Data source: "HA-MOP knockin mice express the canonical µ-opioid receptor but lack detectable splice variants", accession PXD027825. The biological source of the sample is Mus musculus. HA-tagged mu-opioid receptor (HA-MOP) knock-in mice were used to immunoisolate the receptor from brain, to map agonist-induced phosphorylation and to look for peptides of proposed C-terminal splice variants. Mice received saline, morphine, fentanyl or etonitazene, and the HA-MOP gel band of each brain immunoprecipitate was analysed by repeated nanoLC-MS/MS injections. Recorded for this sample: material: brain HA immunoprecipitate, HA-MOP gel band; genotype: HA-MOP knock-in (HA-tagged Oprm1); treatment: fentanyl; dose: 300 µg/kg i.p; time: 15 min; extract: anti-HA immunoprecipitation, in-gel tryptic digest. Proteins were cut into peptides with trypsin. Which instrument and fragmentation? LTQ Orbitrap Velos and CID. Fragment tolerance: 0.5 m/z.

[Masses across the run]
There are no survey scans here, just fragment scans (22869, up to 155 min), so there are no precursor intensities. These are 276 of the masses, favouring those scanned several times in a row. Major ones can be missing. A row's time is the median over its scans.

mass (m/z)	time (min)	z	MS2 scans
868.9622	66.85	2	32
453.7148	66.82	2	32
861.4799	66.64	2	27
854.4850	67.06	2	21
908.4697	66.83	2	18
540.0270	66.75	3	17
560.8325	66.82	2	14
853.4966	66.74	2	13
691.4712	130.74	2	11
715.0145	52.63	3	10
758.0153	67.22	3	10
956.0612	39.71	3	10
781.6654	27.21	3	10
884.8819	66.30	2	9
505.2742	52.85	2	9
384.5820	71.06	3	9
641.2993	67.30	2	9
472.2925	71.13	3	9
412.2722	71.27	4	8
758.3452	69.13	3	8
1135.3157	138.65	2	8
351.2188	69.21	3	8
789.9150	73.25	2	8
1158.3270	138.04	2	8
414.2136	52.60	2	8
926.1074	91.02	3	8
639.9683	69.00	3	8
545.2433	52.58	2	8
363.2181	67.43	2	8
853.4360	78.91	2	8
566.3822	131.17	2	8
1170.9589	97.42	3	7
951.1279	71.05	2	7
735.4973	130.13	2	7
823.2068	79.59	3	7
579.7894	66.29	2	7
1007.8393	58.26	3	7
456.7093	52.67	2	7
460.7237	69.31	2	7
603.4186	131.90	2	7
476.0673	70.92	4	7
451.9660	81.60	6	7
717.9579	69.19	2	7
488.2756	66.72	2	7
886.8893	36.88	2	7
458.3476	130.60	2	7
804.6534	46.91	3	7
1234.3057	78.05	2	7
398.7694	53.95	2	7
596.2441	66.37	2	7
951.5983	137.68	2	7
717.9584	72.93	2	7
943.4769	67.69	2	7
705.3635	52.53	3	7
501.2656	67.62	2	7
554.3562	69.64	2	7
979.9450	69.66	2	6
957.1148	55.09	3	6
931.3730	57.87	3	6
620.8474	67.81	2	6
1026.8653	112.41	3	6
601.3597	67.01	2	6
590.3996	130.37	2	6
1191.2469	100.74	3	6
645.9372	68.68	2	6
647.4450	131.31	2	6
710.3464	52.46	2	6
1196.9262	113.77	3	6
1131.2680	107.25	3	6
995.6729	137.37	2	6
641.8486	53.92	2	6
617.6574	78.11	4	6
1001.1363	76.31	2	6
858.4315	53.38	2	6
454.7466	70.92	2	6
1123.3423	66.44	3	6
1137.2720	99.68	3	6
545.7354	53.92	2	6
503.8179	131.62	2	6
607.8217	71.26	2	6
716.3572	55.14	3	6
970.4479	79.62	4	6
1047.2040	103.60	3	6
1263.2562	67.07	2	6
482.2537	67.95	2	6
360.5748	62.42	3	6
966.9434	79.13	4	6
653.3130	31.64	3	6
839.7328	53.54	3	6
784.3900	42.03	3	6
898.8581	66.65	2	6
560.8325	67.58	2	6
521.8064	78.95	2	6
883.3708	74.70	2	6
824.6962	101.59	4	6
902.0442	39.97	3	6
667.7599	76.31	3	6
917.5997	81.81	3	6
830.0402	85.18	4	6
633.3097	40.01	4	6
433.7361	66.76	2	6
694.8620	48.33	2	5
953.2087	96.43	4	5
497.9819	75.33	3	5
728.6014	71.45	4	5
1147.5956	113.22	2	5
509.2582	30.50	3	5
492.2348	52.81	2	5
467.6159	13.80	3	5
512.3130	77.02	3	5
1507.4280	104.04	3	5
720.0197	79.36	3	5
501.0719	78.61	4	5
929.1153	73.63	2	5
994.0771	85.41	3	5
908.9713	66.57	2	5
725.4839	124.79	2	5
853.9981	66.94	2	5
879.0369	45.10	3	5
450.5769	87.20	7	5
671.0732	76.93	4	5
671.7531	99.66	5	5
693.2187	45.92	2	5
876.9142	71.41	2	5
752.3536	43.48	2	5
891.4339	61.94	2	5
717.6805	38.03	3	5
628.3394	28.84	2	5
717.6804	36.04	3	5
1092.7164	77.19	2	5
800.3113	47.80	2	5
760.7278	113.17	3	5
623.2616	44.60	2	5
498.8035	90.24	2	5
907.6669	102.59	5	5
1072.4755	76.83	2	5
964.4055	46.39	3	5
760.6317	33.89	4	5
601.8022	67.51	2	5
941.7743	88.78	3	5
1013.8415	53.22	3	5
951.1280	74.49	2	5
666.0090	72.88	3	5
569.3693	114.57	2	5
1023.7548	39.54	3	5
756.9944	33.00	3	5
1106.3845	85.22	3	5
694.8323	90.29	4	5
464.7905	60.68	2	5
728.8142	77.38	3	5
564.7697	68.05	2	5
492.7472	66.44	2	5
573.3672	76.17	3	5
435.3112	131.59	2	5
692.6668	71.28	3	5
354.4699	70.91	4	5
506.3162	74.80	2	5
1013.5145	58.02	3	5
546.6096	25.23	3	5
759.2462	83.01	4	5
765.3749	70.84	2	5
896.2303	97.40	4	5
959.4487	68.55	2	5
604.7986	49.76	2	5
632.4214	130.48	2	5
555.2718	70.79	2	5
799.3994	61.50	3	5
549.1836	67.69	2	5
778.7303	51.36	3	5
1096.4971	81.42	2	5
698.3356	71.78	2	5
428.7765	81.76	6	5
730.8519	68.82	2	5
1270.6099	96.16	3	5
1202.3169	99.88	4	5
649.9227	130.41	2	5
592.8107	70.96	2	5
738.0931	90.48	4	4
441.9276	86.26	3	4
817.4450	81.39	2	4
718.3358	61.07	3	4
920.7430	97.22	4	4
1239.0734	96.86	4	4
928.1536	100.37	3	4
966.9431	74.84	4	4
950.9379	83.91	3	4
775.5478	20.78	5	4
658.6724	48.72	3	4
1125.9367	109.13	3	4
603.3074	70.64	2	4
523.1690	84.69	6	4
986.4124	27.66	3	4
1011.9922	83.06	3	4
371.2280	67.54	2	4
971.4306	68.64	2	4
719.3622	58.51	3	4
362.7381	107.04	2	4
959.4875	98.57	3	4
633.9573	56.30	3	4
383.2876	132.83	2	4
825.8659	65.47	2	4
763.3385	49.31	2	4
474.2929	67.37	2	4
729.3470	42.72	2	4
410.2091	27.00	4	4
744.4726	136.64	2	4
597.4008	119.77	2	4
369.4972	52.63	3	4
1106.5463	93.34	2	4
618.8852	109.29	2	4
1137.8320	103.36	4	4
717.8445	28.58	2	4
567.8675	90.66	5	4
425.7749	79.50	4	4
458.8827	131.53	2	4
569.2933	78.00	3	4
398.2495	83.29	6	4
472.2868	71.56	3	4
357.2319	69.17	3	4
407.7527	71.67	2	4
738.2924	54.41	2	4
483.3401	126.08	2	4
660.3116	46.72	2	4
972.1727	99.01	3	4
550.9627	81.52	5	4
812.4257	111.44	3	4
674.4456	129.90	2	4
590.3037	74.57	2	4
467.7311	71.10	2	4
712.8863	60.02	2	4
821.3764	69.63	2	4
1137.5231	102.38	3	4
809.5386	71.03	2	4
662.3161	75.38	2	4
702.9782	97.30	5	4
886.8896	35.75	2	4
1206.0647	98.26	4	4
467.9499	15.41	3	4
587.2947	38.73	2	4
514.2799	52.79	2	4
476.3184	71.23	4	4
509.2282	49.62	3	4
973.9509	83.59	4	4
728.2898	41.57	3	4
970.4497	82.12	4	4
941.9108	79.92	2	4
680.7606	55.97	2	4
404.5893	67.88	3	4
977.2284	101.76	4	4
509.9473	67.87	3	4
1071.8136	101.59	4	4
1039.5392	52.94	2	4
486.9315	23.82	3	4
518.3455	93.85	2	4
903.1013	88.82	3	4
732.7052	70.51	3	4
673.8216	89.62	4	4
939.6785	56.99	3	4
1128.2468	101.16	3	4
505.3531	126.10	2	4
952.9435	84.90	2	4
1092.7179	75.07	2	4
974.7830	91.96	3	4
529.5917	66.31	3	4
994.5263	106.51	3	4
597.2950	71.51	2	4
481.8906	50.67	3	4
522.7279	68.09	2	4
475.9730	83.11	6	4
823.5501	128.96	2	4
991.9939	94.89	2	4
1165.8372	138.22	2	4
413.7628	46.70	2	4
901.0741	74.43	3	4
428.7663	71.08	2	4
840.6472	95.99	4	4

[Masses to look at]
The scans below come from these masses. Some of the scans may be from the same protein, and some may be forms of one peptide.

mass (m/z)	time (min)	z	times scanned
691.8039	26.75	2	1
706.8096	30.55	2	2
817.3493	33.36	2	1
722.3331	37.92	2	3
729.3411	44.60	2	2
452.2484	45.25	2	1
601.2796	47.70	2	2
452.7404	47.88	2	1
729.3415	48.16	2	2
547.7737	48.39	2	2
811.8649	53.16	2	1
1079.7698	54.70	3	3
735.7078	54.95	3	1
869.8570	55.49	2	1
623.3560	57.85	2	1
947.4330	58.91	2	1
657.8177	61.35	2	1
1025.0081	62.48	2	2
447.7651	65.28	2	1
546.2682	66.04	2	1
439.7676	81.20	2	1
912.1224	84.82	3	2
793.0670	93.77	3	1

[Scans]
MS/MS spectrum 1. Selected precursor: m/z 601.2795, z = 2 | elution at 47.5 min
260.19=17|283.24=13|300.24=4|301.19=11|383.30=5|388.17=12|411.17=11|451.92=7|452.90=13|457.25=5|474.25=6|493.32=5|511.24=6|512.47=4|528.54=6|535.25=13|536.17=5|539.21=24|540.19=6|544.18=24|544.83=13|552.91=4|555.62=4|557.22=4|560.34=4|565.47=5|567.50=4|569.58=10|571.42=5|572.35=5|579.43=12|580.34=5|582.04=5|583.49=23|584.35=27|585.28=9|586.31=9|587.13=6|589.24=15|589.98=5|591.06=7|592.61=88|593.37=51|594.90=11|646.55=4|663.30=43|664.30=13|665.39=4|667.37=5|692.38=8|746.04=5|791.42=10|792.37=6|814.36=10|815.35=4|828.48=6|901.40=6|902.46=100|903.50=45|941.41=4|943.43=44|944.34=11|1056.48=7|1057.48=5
Ranking:
#1 (pyro)-QGELQQM(ox)SGPK [0.99]
Protein: Ephexin-1 (Ngef, Q8CHT1)
Marked peaks:
* 301.19 = y3
* 388.17 = y4
* 535.25 = y5
* 663.30 = y6
* 791.42 = y7
* 452.90 = y8²⁺
* 411.17 = b4
* 539.21 = b5
* 667.37 = b6
* 814.36 = b7
* 901.40 = b8
* 283.24 = y3-H2O
* 941.41 = b9-NH3
* 511.24 = a5
* 592.61 = parent-H2O²⁺
* 536.17 = y5 iso1
* 540.19 = b5 iso1
* 664.30 = y6 iso1
* 792.37 = y7 iso1
* 815.35 = b7 iso1

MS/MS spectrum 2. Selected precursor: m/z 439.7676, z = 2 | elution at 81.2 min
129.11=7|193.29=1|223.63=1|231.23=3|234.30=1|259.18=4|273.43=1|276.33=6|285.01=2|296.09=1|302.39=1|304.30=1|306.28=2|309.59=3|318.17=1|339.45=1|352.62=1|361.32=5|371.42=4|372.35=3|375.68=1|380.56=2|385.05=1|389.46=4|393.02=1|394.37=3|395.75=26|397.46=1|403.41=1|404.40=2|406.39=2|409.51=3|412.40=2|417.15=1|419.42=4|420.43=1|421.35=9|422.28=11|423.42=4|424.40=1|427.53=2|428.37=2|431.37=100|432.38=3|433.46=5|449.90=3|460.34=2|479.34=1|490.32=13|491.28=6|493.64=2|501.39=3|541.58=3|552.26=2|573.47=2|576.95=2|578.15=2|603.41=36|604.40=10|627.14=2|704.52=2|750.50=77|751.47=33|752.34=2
Ranking:
#1 KFLALMR [0.99]
Protein: Vesicle-fusing ATPase (Nsf, P46460)
Marked peaks:
* 419.42 = y3
* 490.32 = y4
* 603.41 = y5
* 750.50 = y6
* 276.33 = b2
* 389.46 = b3
* 259.18 = b2-NH3
* 371.42 = b3-H2O
* 361.32 = a3
* 420.43 = y3 iso1
* 491.28 = y4 iso1
* 604.40 = y5 iso1
* 751.47 = y6 iso1

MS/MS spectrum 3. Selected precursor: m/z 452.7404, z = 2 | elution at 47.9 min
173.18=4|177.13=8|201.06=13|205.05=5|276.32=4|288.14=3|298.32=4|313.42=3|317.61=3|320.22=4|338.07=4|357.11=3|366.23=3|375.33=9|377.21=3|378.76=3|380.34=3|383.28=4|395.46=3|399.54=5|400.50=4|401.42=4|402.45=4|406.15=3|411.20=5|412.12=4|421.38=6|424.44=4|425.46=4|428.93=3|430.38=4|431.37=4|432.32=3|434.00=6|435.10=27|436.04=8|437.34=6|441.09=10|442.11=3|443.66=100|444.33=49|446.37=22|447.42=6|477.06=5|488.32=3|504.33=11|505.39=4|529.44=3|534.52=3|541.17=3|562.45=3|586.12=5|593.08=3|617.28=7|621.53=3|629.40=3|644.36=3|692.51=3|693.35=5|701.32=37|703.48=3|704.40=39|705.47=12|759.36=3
Ranking:
#1 AESLQ(deam)VTR [0.95]
Protein: Vesicle-fusing ATPase (Nsf, P46460)
Marked peaks:
* 276.32 = y2
* 375.33 = y3
* 504.33 = y4
* 704.40 = y6
* 201.06 = b2
* 288.14 = b3
* 629.40 = b6
* 383.28 = b4-H2O
* 173.18 = a2
* 443.66 = parent-H2O²⁺
* 505.39 = y4 iso1
* 705.47 = y6 iso1

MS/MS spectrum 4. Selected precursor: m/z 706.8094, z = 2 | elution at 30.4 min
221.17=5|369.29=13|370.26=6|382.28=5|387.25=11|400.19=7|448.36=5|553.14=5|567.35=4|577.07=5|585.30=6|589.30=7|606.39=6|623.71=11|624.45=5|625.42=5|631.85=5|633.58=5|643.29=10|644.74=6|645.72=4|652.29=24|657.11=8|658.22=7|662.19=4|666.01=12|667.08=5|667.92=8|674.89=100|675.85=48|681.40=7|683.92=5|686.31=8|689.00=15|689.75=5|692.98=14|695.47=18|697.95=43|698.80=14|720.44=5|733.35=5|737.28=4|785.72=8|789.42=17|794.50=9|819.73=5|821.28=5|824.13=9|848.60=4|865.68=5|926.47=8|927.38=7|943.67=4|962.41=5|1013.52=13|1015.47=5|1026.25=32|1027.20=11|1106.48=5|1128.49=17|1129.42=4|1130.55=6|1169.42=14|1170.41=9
Ranking:
#1 M(ox)HDSHLSSDE(me)PK [0.90]
Protein: Excitatory amino acid transporter 2 (Slc1a2, P43006)
Marked peaks:
* 387.25 = y3
* 589.30 = y5
* 789.42 = y7
* 926.47 = y8
* 1013.52 = y9
* 1128.49 = y10
* 400.19 = b3
* 737.28 = b6
* 824.13 = b7
* 1026.25 = b9
* 1169.42 = b10
* 382.28 = b3-H2O
* 606.39 = b5-H2O
* 369.29 = y3-H2O or b6²⁺
* 697.95 = parent-H2O²⁺
* 1027.20 = b9 iso1
* 1129.42 = y10 iso1
* 1170.41 = b10 iso1

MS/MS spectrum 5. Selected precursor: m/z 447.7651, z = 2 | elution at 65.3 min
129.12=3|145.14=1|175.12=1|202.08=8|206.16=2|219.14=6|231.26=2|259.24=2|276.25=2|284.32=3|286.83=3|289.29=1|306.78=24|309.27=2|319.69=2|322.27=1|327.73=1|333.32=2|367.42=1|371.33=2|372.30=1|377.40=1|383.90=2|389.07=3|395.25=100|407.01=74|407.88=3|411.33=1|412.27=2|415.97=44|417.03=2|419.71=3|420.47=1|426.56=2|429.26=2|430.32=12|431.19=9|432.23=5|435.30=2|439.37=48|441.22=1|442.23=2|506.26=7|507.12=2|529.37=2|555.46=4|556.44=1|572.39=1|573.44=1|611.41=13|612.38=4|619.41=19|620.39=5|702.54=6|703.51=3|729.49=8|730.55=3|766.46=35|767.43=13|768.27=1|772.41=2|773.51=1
Against scan 2, this peptide measures about 16.00 Da heavier. Recurring here: that scan's b2 and b3. Moved by the same mass: that scan's y3 to 435.30, y4 to 506.26, y5 to 619.41, y6 to 766.46.
Ranking:
#1 KFLALM(ox)R [0.99]
Protein: Vesicle-fusing ATPase (Nsf, P46460)
Marked peaks:
* 435.30 = y3
* 506.26 = y4
* 619.41 = y5
* 766.46 = y6
* 276.25 = b2
* 389.07 = b3
* 259.24 = b2-NH3
* 442.23 = b4-H2O
* 555.46 = b5-H2O
* 702.54 = b6-H2O
* 507.12 = y4 iso1
* 620.39 = y5 iso1
* 767.43 = y6 iso1

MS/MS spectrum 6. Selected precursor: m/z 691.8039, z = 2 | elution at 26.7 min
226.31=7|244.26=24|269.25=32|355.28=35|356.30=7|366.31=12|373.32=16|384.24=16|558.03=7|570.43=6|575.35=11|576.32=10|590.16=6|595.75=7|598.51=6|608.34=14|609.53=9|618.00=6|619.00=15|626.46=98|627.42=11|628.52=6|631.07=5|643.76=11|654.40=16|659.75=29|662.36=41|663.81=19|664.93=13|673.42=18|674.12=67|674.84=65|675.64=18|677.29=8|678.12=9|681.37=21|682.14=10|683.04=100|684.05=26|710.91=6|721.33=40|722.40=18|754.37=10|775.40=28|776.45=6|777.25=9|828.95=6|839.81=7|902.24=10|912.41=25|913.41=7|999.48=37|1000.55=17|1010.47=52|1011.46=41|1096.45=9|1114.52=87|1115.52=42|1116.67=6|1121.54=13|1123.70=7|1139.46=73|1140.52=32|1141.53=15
Ranking:
#1 MHDSHLSSDEPK [0.99]
Protein: Excitatory amino acid transporter 2 (Slc1a2, P43006)
Marked peaks:
* 244.26 = y2
* 373.32 = y3
* 575.35 = y5
* 662.36 = y6
* 775.40 = y7
* 912.41 = y8
* 999.48 = y9
* 1114.52 = y10
* 558.03 = y10²⁺
* 626.46 = y11²⁺
* 269.25 = b2
* 384.24 = b3
* 608.34 = b5
* 721.33 = b6
* 1010.47 = b9
* 1139.46 = b10
* 570.43 = b10²⁺
* 619.00 = b11²⁺
* 226.31 = y2-H2O
* 590.16 = b5-H2O
* 1121.54 = b10-H2O
* 683.04 = parent-H2O²⁺
* 722.40 = b6 iso1
* 776.45 = y7 iso1
* 913.41 = y8 iso1
* 1000.55 = y9 iso1
* 1011.46 = b9 iso1
* 1115.52 = y10 iso1
* 1140.52 = b10 iso1

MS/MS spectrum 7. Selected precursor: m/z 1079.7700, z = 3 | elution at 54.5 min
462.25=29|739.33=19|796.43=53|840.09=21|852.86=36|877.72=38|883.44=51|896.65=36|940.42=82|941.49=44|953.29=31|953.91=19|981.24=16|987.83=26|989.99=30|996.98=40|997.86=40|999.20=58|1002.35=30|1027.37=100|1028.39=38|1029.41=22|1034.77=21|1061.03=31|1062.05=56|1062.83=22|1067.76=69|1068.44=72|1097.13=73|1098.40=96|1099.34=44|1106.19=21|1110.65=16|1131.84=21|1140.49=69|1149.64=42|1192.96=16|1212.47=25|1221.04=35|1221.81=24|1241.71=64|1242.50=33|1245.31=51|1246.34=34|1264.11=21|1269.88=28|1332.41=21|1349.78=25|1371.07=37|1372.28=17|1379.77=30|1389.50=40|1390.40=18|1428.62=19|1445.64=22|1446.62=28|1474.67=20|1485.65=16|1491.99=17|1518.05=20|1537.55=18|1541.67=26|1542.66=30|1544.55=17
Ranking:
#1 GGSGGSHGGGSGFGGESGGSYGGGEE(me)ASGSGGGYGGGSGK [0.70]
#2 GGSGGSHGGGSGFGGESGGSYGGGE(me)EASGSGGGYGGGSGK [0.20]
Localization is not certain.
Protein: Keratin, type I cytoskeletal 9 (KRT9, P35527, Homo sapiens) (or a close relative), a common contaminant
Marked peaks (top candidate):
* 462.25 = y6
* 739.33 = y9
* 796.43 = y10
* 883.44 = y11
* 940.42 = y12
* 1027.37 = y13
* 1098.40 = y14
* 1241.71 = y15
* 1541.67 = y19
* 852.86 = y20²⁺
* 896.65 = y21²⁺
* 953.29 = y23²⁺
* 996.98 = y24²⁺
* 1264.11 = y30²⁺
* 1349.78 = y33²⁺
* 1061.03 = y39³⁺
* 1002.35 = b13
* 1245.31 = b16
* 1332.41 = b17
* 1389.50 = b18
* 1446.62 = b19
* 877.72 = b22²⁺
* 999.20 = b25²⁺
* 1106.19 = b27²⁺
* 1149.64 = b28²⁺
* 1445.64 = b36²⁺
* 1518.05 = b38²⁺
* 1428.62 = b19-H2O
* 840.09 = b21-H2O²⁺
* 1097.13 = b27-H2O²⁺
* 1379.77 = b34-H2O²⁺
* 941.49 = y12 iso1
* 1028.39 = y13 iso1
* 1099.34 = y14 iso1
* 1246.34 = b16 iso1
* 1390.40 = b18 iso1
* 1542.66 = y19 iso1

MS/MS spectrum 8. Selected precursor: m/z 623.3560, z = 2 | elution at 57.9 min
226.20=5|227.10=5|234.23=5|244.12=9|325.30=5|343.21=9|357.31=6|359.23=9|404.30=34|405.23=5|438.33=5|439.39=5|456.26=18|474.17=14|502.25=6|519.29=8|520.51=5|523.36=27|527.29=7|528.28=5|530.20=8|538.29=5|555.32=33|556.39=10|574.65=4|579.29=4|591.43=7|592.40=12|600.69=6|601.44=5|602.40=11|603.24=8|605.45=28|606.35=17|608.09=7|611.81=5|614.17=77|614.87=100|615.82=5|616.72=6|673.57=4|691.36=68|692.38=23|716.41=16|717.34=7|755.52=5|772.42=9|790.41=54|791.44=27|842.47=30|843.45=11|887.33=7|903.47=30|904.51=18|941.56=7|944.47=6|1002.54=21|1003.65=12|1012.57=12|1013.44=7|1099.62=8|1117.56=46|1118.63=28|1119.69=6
Ranking:
#1 KDVLVATDVASK [0.99]
Protein: Probable ATP-dependent RNA helicase DDX41 (Ddx41, Q91VN6)
Marked peaks:
* 234.23 = y2
* 404.30 = y4
* 519.29 = y5
* 691.36 = y7
* 790.41 = y8
* 903.47 = y9
* 1002.54 = y10
* 1117.56 = y11
* 244.12 = b2
* 343.21 = b3
* 456.26 = b4
* 555.32 = b5
* 842.47 = b8
* 941.56 = b9
* 1012.57 = b10
* 502.25 = y5-NH3
* 772.42 = y8-H2O
* 226.20 = b2-H2O
* 227.10 = b2-NH3
* 325.30 = b3-H2O
* 438.33 = b4-H2O
* 538.29 = b5-NH3
* 527.29 = a5
* 614.17 = parent-H2O²⁺
* 405.23 = y4 iso1
* 556.39 = b5 iso1
* 692.38 = y7 iso1
* 791.44 = y8 iso1
* 843.45 = b8 iso1
* 904.51 = y9 iso1
* 1003.65 = y10 iso1
* 1013.44 = b10 iso1
* 1118.63 = y11 iso1

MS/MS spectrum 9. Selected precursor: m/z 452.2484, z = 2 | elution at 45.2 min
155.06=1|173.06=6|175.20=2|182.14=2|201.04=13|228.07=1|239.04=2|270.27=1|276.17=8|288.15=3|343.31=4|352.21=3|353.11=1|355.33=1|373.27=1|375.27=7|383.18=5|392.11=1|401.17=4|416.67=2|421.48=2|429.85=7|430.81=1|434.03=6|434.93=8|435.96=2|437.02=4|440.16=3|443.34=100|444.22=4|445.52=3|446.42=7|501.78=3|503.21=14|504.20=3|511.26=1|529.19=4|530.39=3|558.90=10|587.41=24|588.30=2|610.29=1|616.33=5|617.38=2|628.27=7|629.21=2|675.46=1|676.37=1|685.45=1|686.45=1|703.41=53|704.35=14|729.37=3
Relative to scan 3, the neutral mass is about 0.98 Da lighter. Shared peaks include that scan's b2, b3, y2 and y3.
Ranking:
#1 AESLQVTR [0.99]
Protein: Vesicle-fusing ATPase (Nsf, P46460)
Marked peaks:
* 175.20 = y1
* 276.17 = y2
* 375.27 = y3
* 503.21 = y4
* 616.33 = y5
* 703.41 = y6
* 352.21 = y6²⁺
* 201.04 = b2
* 288.15 = b3
* 401.17 = b4
* 529.19 = b5
* 628.27 = b6
* 729.37 = b7
* 383.18 = b4-H2O
* 173.06 = a2
* 443.34 = parent-H2O²⁺
* 504.20 = y4 iso1
* 617.38 = y5 iso1
* 629.21 = b6 iso1
* 704.35 = y6 iso1

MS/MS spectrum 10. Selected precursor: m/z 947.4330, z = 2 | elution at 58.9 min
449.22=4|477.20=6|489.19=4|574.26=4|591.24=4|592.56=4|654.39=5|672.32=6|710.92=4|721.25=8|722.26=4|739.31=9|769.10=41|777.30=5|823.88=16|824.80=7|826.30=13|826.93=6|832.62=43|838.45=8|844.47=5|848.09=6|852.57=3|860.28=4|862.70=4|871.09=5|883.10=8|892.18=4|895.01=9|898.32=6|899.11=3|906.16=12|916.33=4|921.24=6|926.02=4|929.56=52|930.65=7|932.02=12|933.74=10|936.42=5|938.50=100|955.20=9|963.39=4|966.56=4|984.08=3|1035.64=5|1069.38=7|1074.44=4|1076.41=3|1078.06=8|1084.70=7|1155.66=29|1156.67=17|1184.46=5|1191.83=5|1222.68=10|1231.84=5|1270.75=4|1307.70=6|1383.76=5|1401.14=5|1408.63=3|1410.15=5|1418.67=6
Ranking:
#1 ELDHEDSHLNLDETAR [0.99]
Protein: Bromodomain-containing protein 9 (Brd9, Q3UQU0)
Marked peaks:
* 591.24 = y5
* 1155.66 = y10
* 1270.75 = y11
* 769.10 = y13²⁺
* 739.31 = b6
* 826.30 = b7
* 963.39 = b8
* 1076.41 = b9
* 1418.67 = b12
* 574.26 = y5-NH3
* 477.20 = b4-H2O
* 721.25 = b6-H2O
* 938.50 = parent-H2O²⁺
* 722.26 = b6-H2O iso1
* 1156.67 = y10 iso1

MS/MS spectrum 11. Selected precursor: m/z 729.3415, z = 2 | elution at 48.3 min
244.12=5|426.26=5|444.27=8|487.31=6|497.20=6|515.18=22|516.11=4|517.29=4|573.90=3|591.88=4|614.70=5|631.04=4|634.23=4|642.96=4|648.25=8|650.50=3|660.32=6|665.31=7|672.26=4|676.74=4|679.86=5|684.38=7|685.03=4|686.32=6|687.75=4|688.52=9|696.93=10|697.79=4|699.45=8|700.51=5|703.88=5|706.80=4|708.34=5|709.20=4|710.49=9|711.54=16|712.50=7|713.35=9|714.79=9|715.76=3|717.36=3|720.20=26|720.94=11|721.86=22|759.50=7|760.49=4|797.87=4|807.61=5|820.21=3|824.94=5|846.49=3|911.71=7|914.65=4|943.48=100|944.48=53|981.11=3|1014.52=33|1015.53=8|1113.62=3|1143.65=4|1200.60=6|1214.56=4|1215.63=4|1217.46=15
Ranking:
#1 AEDGAAPSPSSE(me)TPK [0.35]
Protein: Myristoylated alanine-rich C-kinase substrate (Marcks, P26645), if the peptide is right
Marked peaks:
* 244.12 = y2
* 759.50 = y7
* 846.49 = y8
* 943.48 = y9
* 1014.52 = y10
* 444.27 = b5
* 515.18 = b6
* 699.45 = b8
* 1113.62 = b12
* 1214.56 = b13
* 426.26 = b5-H2O
* 497.20 = b6-H2O
* 487.31 = a6
* 720.20 = parent-H2O²⁺
* 516.11 = b6 iso1
* 760.49 = y7 iso1
* 944.48 = y9 iso1
* 1015.53 = y10 iso1

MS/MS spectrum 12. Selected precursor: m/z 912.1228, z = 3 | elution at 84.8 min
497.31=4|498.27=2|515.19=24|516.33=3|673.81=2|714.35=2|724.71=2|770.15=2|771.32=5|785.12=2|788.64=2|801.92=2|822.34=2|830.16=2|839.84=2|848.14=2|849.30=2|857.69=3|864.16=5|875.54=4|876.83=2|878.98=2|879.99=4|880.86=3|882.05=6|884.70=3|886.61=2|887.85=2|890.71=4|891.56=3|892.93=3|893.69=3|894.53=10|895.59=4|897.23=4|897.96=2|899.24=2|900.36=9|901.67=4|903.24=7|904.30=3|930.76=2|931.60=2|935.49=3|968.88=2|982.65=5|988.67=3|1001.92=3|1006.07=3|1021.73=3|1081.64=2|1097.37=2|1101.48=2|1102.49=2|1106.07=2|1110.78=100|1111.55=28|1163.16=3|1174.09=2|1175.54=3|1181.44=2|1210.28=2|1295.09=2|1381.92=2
Ranking: unknown

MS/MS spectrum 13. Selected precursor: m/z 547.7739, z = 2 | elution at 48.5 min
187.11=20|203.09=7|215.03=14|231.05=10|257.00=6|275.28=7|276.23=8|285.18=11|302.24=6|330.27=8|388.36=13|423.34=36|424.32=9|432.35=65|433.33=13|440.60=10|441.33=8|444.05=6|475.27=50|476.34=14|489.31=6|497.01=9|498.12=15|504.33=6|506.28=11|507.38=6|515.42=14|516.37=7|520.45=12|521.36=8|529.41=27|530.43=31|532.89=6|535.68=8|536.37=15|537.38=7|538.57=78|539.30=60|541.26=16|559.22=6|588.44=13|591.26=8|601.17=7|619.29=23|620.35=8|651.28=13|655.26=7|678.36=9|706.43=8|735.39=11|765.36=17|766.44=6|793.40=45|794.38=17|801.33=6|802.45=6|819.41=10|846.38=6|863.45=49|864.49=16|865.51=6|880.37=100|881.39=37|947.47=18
Ranking:
#1 TEQM(ox)ISIQK with an M+1 precursor [0.90]
Protein: Ephexin-1 (Ngef, Q8CHT1)
Marked peaks:
* 275.28 = y2
* 388.36 = y3
* 475.27 = y4
* 588.44 = y5
* 735.39 = y6
* 863.45 = y7
* 432.35 = y7²⁺
* 497.01 = y8²⁺
* 231.05 = b2
* 506.28 = b4
* 619.29 = b5
* 706.43 = b6
* 819.41 = b7
* 947.47 = b8
* 846.38 = y7-NH3
* 489.31 = b4-NH3
* 801.33 = b7-H2O
* 203.09 = a2
* 591.26 = a5
* 678.36 = a6
* 538.57 = parent-H2O²⁺
* 476.34 = y4 iso1
* 620.35 = b5 iso1
* 864.49 = y7 iso1

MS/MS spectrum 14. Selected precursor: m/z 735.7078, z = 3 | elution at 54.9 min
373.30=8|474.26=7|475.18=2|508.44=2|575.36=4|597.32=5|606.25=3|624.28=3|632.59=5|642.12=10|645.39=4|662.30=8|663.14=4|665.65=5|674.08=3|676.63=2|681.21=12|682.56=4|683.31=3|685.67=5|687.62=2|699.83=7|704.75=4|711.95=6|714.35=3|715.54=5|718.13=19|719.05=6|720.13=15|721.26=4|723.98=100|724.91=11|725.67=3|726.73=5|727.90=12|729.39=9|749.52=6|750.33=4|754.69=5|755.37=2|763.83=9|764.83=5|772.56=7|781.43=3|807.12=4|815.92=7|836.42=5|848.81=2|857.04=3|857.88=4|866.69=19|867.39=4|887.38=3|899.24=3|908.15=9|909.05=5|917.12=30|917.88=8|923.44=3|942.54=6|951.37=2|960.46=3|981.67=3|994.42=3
Ranking:
#1 RSNISSPVTPTAASSSSTTPTR [0.99]
Protein: TP53-binding protein 1 (Tp53bp1, P70399)
Marked peaks:
* 373.30 = y3
* 474.26 = y4
* 575.36 = y5
* 662.30 = y6
* 749.52 = y7
* 836.42 = y8
* 923.44 = y9
* 994.42 = y10
* 942.54 = b9
* 642.12 = b13²⁺
* 866.69 = b18²⁺
* 917.12 = b19²⁺
* 720.13 = b15-H2O²⁺
* 908.15 = b19-H2O²⁺
* 763.83 = b16-H2O²⁺ or b16-NH3²⁺
* 475.18 = y4 iso1
* 663.14 = y6 iso1

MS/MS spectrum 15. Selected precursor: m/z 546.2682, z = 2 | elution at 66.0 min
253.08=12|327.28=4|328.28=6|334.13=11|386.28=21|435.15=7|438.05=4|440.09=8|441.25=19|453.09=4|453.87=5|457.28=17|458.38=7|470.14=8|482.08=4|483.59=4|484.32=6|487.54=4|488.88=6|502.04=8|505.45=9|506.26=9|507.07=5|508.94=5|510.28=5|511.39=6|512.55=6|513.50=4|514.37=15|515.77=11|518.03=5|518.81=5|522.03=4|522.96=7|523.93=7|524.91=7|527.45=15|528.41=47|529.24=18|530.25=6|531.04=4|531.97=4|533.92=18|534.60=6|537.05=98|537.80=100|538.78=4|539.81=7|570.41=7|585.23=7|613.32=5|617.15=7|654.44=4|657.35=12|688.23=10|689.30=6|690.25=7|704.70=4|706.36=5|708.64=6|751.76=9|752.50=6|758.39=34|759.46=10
Ranking:
#1 WM(ox)TSLAPNR [0.98]
Protein: Ephexin-1 (Ngef, Q8CHT1)
Marked peaks:
* 386.28 = y3
* 457.28 = y4
* 570.41 = y5
* 657.35 = y6
* 758.39 = y7
* 334.13 = b2
* 435.15 = b3
* 706.36 = b6
* 688.23 = b6-H2O
* 537.05 = parent-H2O²⁺
* 458.38 = y4 iso1
* 759.46 = y7 iso1

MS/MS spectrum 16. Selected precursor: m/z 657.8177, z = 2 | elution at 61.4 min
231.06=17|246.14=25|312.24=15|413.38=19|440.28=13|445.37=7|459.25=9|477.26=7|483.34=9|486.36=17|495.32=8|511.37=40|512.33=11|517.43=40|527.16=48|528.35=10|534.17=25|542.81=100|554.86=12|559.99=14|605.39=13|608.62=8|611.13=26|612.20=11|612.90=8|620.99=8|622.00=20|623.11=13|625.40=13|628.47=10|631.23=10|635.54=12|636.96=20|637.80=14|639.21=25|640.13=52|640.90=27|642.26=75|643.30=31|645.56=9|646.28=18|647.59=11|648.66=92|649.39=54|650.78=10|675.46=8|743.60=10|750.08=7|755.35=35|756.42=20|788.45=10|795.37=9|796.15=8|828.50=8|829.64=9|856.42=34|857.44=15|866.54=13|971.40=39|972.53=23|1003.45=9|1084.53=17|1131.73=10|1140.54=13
Ranking:
#1 SE(me)LDTIDSQHR [0.90]
Protein: Excitatory amino acid transporter 2 (Slc1a2, P43006)
Marked peaks:
* 312.24 = y2
* 440.28 = y3
* 527.16 = y4
* 642.26 = y5
* 755.35 = y6
* 856.42 = y7
* 971.40 = y8
* 486.36 = y8²⁺
* 1084.53 = y9
* 542.81 = y9²⁺
* 231.06 = b2
* 459.25 = b4
* 788.45 = b7
* 1003.45 = b9
* 1140.54 = b10
* 477.26 = y8-H2O²⁺
* 648.66 = parent-H2O²⁺
* 528.35 = y4 iso1
* 643.30 = y5 iso1
* 756.42 = y6 iso1
* 857.44 = y7 iso1
* 972.53 = y8 iso1

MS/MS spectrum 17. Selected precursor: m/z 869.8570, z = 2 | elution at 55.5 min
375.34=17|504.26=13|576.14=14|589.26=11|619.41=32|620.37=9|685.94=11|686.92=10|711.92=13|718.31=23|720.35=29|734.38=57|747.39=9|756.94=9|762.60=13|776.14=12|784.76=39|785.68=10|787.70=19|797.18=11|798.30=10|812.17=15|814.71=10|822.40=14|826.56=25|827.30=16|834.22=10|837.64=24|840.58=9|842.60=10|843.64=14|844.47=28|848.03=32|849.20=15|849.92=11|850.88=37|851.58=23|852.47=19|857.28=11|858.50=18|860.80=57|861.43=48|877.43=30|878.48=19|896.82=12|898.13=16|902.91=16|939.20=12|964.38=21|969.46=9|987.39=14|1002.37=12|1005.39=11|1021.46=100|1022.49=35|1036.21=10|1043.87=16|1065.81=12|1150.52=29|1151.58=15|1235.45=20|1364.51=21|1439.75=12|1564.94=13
Ranking:
#1 AVEC(cam)EEGSE(me)DDESLR [0.90]
Protein: Cleavage and polyadenylation specificity factor subunit 3 (Cpsf3, Q9QXK7)
Marked peaks:
* 375.34 = y3
* 504.26 = y4
* 619.41 = y5
* 734.38 = y6
* 877.43 = y7
* 964.38 = y8
* 1021.46 = y9
* 1150.52 = y10
* 720.35 = y12²⁺
* 784.76 = y13²⁺
* 589.26 = b5
* 718.31 = b6
* 1005.39 = b9
* 1235.45 = b11
* 1364.51 = b12
* 987.39 = b9-H2O
* 860.80 = parent-H2O²⁺
* 620.37 = y5 iso1
* 878.48 = y7 iso1
* 1022.49 = y9 iso1
* 1151.58 = y10 iso1

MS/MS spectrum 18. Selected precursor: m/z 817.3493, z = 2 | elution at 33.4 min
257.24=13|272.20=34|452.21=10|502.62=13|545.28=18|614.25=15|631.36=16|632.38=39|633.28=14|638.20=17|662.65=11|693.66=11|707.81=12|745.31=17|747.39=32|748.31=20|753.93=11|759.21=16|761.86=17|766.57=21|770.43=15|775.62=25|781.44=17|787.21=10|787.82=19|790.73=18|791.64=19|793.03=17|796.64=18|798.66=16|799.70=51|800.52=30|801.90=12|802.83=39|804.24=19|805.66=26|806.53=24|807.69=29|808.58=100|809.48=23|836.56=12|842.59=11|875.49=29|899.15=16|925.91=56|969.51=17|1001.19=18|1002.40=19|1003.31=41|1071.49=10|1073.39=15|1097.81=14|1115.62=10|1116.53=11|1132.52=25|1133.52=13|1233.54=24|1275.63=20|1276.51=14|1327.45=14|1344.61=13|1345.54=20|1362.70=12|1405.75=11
Ranking:
#1 GATEE(me)EQQDSGSEPR [0.80]
#2 GATE(me)EEQQDSGSEPR [0.05]
Localization is not certain.
Protein: Probable ATP-dependent RNA helicase DDX41 (Ddx41, Q91VN6)
Marked peaks (top candidate):
* 272.20 = y2
* 545.28 = y5
* 632.38 = y6
* 747.39 = y7
* 875.49 = y8
* 1003.31 = y9
* 1132.52 = y10
* 1275.63 = y11
* 631.36 = b6
* 1002.40 = b9
* 1233.54 = b12
* 1362.70 = b13
* 1071.49 = b10-H2O
* 1344.61 = b13-H2O
* 1345.54 = b13-NH3
* 614.25 = y6-H2O or b6-NH3
* 808.58 = parent-H2O²⁺
* 633.28 = y6 iso1
* 748.31 = y7 iso1
* 1133.52 = y10 iso1
* 1276.51 = y11 iso1

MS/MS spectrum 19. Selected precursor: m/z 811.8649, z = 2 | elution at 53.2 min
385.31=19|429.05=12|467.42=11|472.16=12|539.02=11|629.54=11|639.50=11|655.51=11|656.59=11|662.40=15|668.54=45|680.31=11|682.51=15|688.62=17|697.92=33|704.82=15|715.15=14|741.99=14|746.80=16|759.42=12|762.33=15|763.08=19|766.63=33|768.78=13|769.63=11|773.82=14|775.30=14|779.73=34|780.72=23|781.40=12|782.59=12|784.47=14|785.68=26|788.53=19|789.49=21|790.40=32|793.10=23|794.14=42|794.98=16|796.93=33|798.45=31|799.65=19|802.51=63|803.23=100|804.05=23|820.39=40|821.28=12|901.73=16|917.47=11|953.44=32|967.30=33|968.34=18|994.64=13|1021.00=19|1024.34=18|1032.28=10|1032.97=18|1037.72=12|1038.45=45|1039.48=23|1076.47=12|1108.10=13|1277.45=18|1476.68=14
Ranking:
#1 VEQDLAM(ox)GTDAEGE(me)K [0.45]
#2 VEQDLAM(ox)GTDAE(me)GEK [0.45]
Localization is not certain.
Protein: Syntaxin-binding protein 1 (Stxbp1, O08599)
Marked peaks (top candidate):
* 662.40 = y6
* 763.08 = y7
* 820.39 = y8
* 967.30 = y9
* 1038.45 = y10
* 697.92 = y13²⁺
* 762.33 = y14²⁺
* 472.16 = b4
* 1076.47 = b10
* 1476.68 = b14
* 802.51 = parent-H2O²⁺
* 821.28 = y8 iso1
* 968.34 = y9 iso1
* 1039.48 = y10 iso1

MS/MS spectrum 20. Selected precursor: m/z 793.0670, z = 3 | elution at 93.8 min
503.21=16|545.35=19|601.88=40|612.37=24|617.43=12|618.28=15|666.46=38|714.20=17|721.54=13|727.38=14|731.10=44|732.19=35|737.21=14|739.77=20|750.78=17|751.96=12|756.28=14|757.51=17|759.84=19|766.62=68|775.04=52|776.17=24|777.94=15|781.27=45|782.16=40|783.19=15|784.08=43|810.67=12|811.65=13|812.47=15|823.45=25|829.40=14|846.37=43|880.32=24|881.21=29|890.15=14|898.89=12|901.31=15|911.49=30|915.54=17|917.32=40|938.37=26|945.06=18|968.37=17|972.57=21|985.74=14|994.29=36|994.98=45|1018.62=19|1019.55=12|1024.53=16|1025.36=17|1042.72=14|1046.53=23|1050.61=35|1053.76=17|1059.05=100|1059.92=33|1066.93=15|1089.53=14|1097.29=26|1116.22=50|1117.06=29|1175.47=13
Ranking:
#1 LASYLDKVQALEEANNDLENK [0.99]
Protein: Keratin, type I cytoskeletal 9 (KRT9, P35527, Homo sapiens) (or a close relative), a common contaminant
Marked peaks:
* 503.21 = y4
* 618.28 = y5
* 846.37 = y7
* 917.32 = y8
* 1046.53 = y9
* 1175.47 = y10
* 915.54 = y16²⁺
* 1053.76 = y18²⁺
* 1097.29 = y19²⁺
* 1018.62 = b9
* 1089.53 = b10
* 545.35 = b10²⁺
* 601.88 = b11²⁺
* 666.46 = b12²⁺
* 731.10 = b13²⁺
* 766.62 = b14²⁺
* 823.45 = b15²⁺
* 880.32 = b16²⁺
* 994.98 = b18²⁺
* 1059.05 = b19²⁺
* 1116.22 = b20²⁺
* 1019.55 = b9 iso1

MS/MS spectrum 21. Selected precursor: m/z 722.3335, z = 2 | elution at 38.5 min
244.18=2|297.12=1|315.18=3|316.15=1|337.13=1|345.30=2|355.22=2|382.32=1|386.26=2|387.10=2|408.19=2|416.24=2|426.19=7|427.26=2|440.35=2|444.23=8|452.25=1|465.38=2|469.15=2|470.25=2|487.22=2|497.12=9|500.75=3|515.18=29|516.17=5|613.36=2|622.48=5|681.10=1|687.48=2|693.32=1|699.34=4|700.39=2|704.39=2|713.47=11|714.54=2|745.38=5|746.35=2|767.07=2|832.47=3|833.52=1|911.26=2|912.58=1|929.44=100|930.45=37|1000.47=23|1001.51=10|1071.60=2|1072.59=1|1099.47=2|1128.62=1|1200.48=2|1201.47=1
Ranking:
#1 AEDGAAPSPSSETPK [0.99]
Protein: Myristoylated alanine-rich C-kinase substrate (Marcks, P26645)
Marked peaks:
* 244.18 = y2
* 745.38 = y7
* 832.47 = y8
* 929.44 = y9
* 1000.47 = y10
* 500.75 = y10²⁺
* 1071.60 = y11
* 622.48 = y13²⁺
* 444.23 = b5
* 515.18 = b6
* 699.34 = b8
* 1099.47 = b12
* 1200.48 = b13
* 355.22 = b4-H2O
* 426.19 = b5-H2O
* 497.12 = b6-H2O
* 487.22 = a6
* 713.47 = parent-H2O²⁺
* 427.26 = b5-H2O iso1
* 516.17 = b6 iso1
* 700.39 = b8 iso1
* 746.35 = y7 iso1
* 833.52 = y8 iso1
* 930.45 = y9 iso1
* 1001.51 = y10 iso1
* 1072.59 = y11 iso1
* 1201.47 = b13 iso1

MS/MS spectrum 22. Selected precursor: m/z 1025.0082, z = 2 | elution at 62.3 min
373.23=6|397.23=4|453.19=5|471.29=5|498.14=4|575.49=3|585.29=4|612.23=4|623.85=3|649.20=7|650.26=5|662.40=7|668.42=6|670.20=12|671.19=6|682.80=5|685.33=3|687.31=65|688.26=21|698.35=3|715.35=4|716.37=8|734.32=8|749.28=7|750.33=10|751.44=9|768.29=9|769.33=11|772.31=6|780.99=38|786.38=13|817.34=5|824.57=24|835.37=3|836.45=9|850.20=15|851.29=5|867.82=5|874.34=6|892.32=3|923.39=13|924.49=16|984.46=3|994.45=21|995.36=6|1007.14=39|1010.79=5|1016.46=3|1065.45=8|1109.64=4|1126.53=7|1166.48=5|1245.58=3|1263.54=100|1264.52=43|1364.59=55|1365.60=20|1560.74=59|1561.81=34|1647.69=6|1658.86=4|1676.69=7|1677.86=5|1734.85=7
Against scan 14, this peptide measures about 156.10 Da lighter. Shared peaks include that scan's y3, y6, y7, y8, y9 and y10. Shifted by that mass: scan 14's b9 to 786.38 (b8 here).
Ranking:
#1 SNISSPVTPTAASSSSTTPTR [0.99]
Protein: TP53-binding protein 1 (Tp53bp1, P70399)
Marked peaks:
* 373.23 = y3
* 662.40 = y6
* 749.28 = y7
* 836.45 = y8
* 923.39 = y9
* 994.45 = y10
* 1065.45 = y11
* 1166.48 = y12
* 1263.54 = y13
* 1364.59 = y14
* 682.80 = y14²⁺
* 1560.74 = y16
* 780.99 = y16²⁺
* 1647.69 = y17
* 824.57 = y17²⁺
* 1734.85 = y18
* 867.82 = y18²⁺
* 924.49 = y19²⁺
* 685.33 = b7
* 786.38 = b8
* 984.46 = b10
* 1126.53 = b12
* 1676.69 = b18
* 1245.58 = y13-H2O
* 471.29 = b5-H2O
* 668.42 = b7-NH3
* 768.29 = b8-H2O
* 769.33 = b8-NH3
* 1109.64 = b12-NH3
* 1658.86 = b18-H2O
* 995.36 = y10 iso1
* 1264.52 = y13 iso1
* 1365.60 = y14 iso1
* 1561.81 = y16 iso1
* 1677.86 = b18 iso1

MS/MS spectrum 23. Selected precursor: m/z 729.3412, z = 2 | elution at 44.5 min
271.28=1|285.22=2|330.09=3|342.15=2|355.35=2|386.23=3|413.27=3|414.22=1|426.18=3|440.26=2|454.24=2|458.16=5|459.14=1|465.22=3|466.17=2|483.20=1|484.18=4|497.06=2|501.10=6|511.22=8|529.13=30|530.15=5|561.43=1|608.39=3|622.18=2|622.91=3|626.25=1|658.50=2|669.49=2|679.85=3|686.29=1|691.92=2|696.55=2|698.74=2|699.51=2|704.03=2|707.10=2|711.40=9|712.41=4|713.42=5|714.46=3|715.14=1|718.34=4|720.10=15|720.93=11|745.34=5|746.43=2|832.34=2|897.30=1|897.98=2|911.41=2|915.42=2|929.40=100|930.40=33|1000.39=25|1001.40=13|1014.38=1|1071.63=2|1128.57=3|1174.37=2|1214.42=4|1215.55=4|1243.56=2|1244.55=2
Relative to scan 21, the neutral mass is about 14.02 Da heavier. The peaks in common include that scan's y7, y9, y10, y11 and y13²⁺. Moved by the same mass: scan 21's b5 to 458.16, b6 to 529.13, b8 to 713.42, b13 to 1214.42.
Ranking:
#1 AE(me)DGAAPSPSSETPK [0.85]
Protein: Myristoylated alanine-rich C-kinase substrate (Marcks, P26645)
Marked peaks:
* 745.34 = y7
* 929.40 = y9
* 465.22 = y9²⁺
* 1000.39 = y10
* 1071.63 = y11
* 1128.57 = y12
* 1243.56 = y13
* 622.18 = y13²⁺
* 330.09 = b3
* 458.16 = b5
* 529.13 = b6
* 713.42 = b8
* 1214.42 = b13
* 911.41 = y9-H2O
* 440.26 = b5-H2O
* 511.22 = b6-H2O
* 608.39 = b7-H2O
* 720.10 = parent-H2O²⁺
* 459.14 = b5 iso1
* 530.15 = b6 iso1
* 746.43 = y7 iso1
* 930.40 = y9 iso1
* 1001.40 = y10 iso1
* 1215.55 = b13 iso1
* 1244.55 = y13 iso1

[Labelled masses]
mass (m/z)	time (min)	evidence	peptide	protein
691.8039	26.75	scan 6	MHDSHLSSDEPK	Slc1a2
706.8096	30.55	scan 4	M(ox)HDSHLSSDE(me)PK	Slc1a2
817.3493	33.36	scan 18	GATEE(me)EQQDSGSEPR (site uncertain)	Ddx41
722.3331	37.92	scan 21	AEDGAAPSPSSETPK	Marcks
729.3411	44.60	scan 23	AE(me)DGAAPSPSSETPK	Marcks
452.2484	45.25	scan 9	AESLQVTR	Nsf
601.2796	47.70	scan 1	(pyro)-QGELQQM(ox)SGPK	Ngef
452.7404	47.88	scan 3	AESLQ(deam)VTR	Nsf
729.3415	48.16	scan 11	AEDGAAPSPSSE(me)TPK (only a guess)	Marcks, if the peptide is right
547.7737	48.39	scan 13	TEQM(ox)ISIQK with an M+1 precursor	Ngef
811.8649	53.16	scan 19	VEQDLAM(ox)GTDAEGE(me)K (site uncertain)	Stxbp1
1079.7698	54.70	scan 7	GGSGGSHGGGSGFGGESGGSYGGGEE(me)ASGSGGGYGGGSGK (site uncertain)	KRT9 of Homo sapiens (or a close relative), a contaminant
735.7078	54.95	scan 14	RSNISSPVTPTAASSSSTTPTR	Tp53bp1
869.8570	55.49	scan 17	AVEC(cam)EEGSE(me)DDESLR	Cpsf3
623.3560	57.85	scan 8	KDVLVATDVASK	Ddx41
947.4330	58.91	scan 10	ELDHEDSHLNLDETAR	Brd9
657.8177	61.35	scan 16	SE(me)LDTIDSQHR	Slc1a2
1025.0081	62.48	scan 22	SNISSPVTPTAASSSSTTPTR	Tp53bp1
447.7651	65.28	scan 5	KFLALM(ox)R	Nsf
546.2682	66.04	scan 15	WM(ox)TSLAPNR	Ngef
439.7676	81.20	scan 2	KFLALMR	Nsf
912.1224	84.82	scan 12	unknown	-
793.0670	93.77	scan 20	LASYLDKVQALEEANNDLENK	KRT9 of Homo sapiens (or a close relative), a contaminant

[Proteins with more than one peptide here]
- Scans 1, 13 and 15: 3 peptides of Ephexin-1 (Ngef, Q8CHT1). These scans cover residues 464-472, 493-503 and 592-600 of its 710 residues.
- Scans 2, 3, 5 and 9: 2 peptides of Vesicle-fusing ATPase (Nsf, P46460). These scans cover residues 470-477 and 728-734 of its 744 residues.
- Scans 4, 6 and 16: 2 peptides of Excitatory amino acid transporter 2 (Slc1a2, P43006). These scans cover residues 18-29 and 498-508 of its 572 residues.
- Scans 7 and 20: 2 peptides of Keratin, type I cytoskeletal 9 (KRT9, P35527, Homo sapiens), a common contaminant. These scans cover residues 164-184 and 580-619 of its 623 residues.
- Scans 8 and 18: 2 peptides of Probable ATP-dependent RNA helicase DDX41 (Ddx41, Q91VN6). These scans cover residues 57-71 and 483-494 of its 622 residues.
- Scans 14 and 22: 2 peptides of TP53-binding protein 1 (Tp53bp1, P70399). These scans cover residues 1627-1648 of its 1969 residues.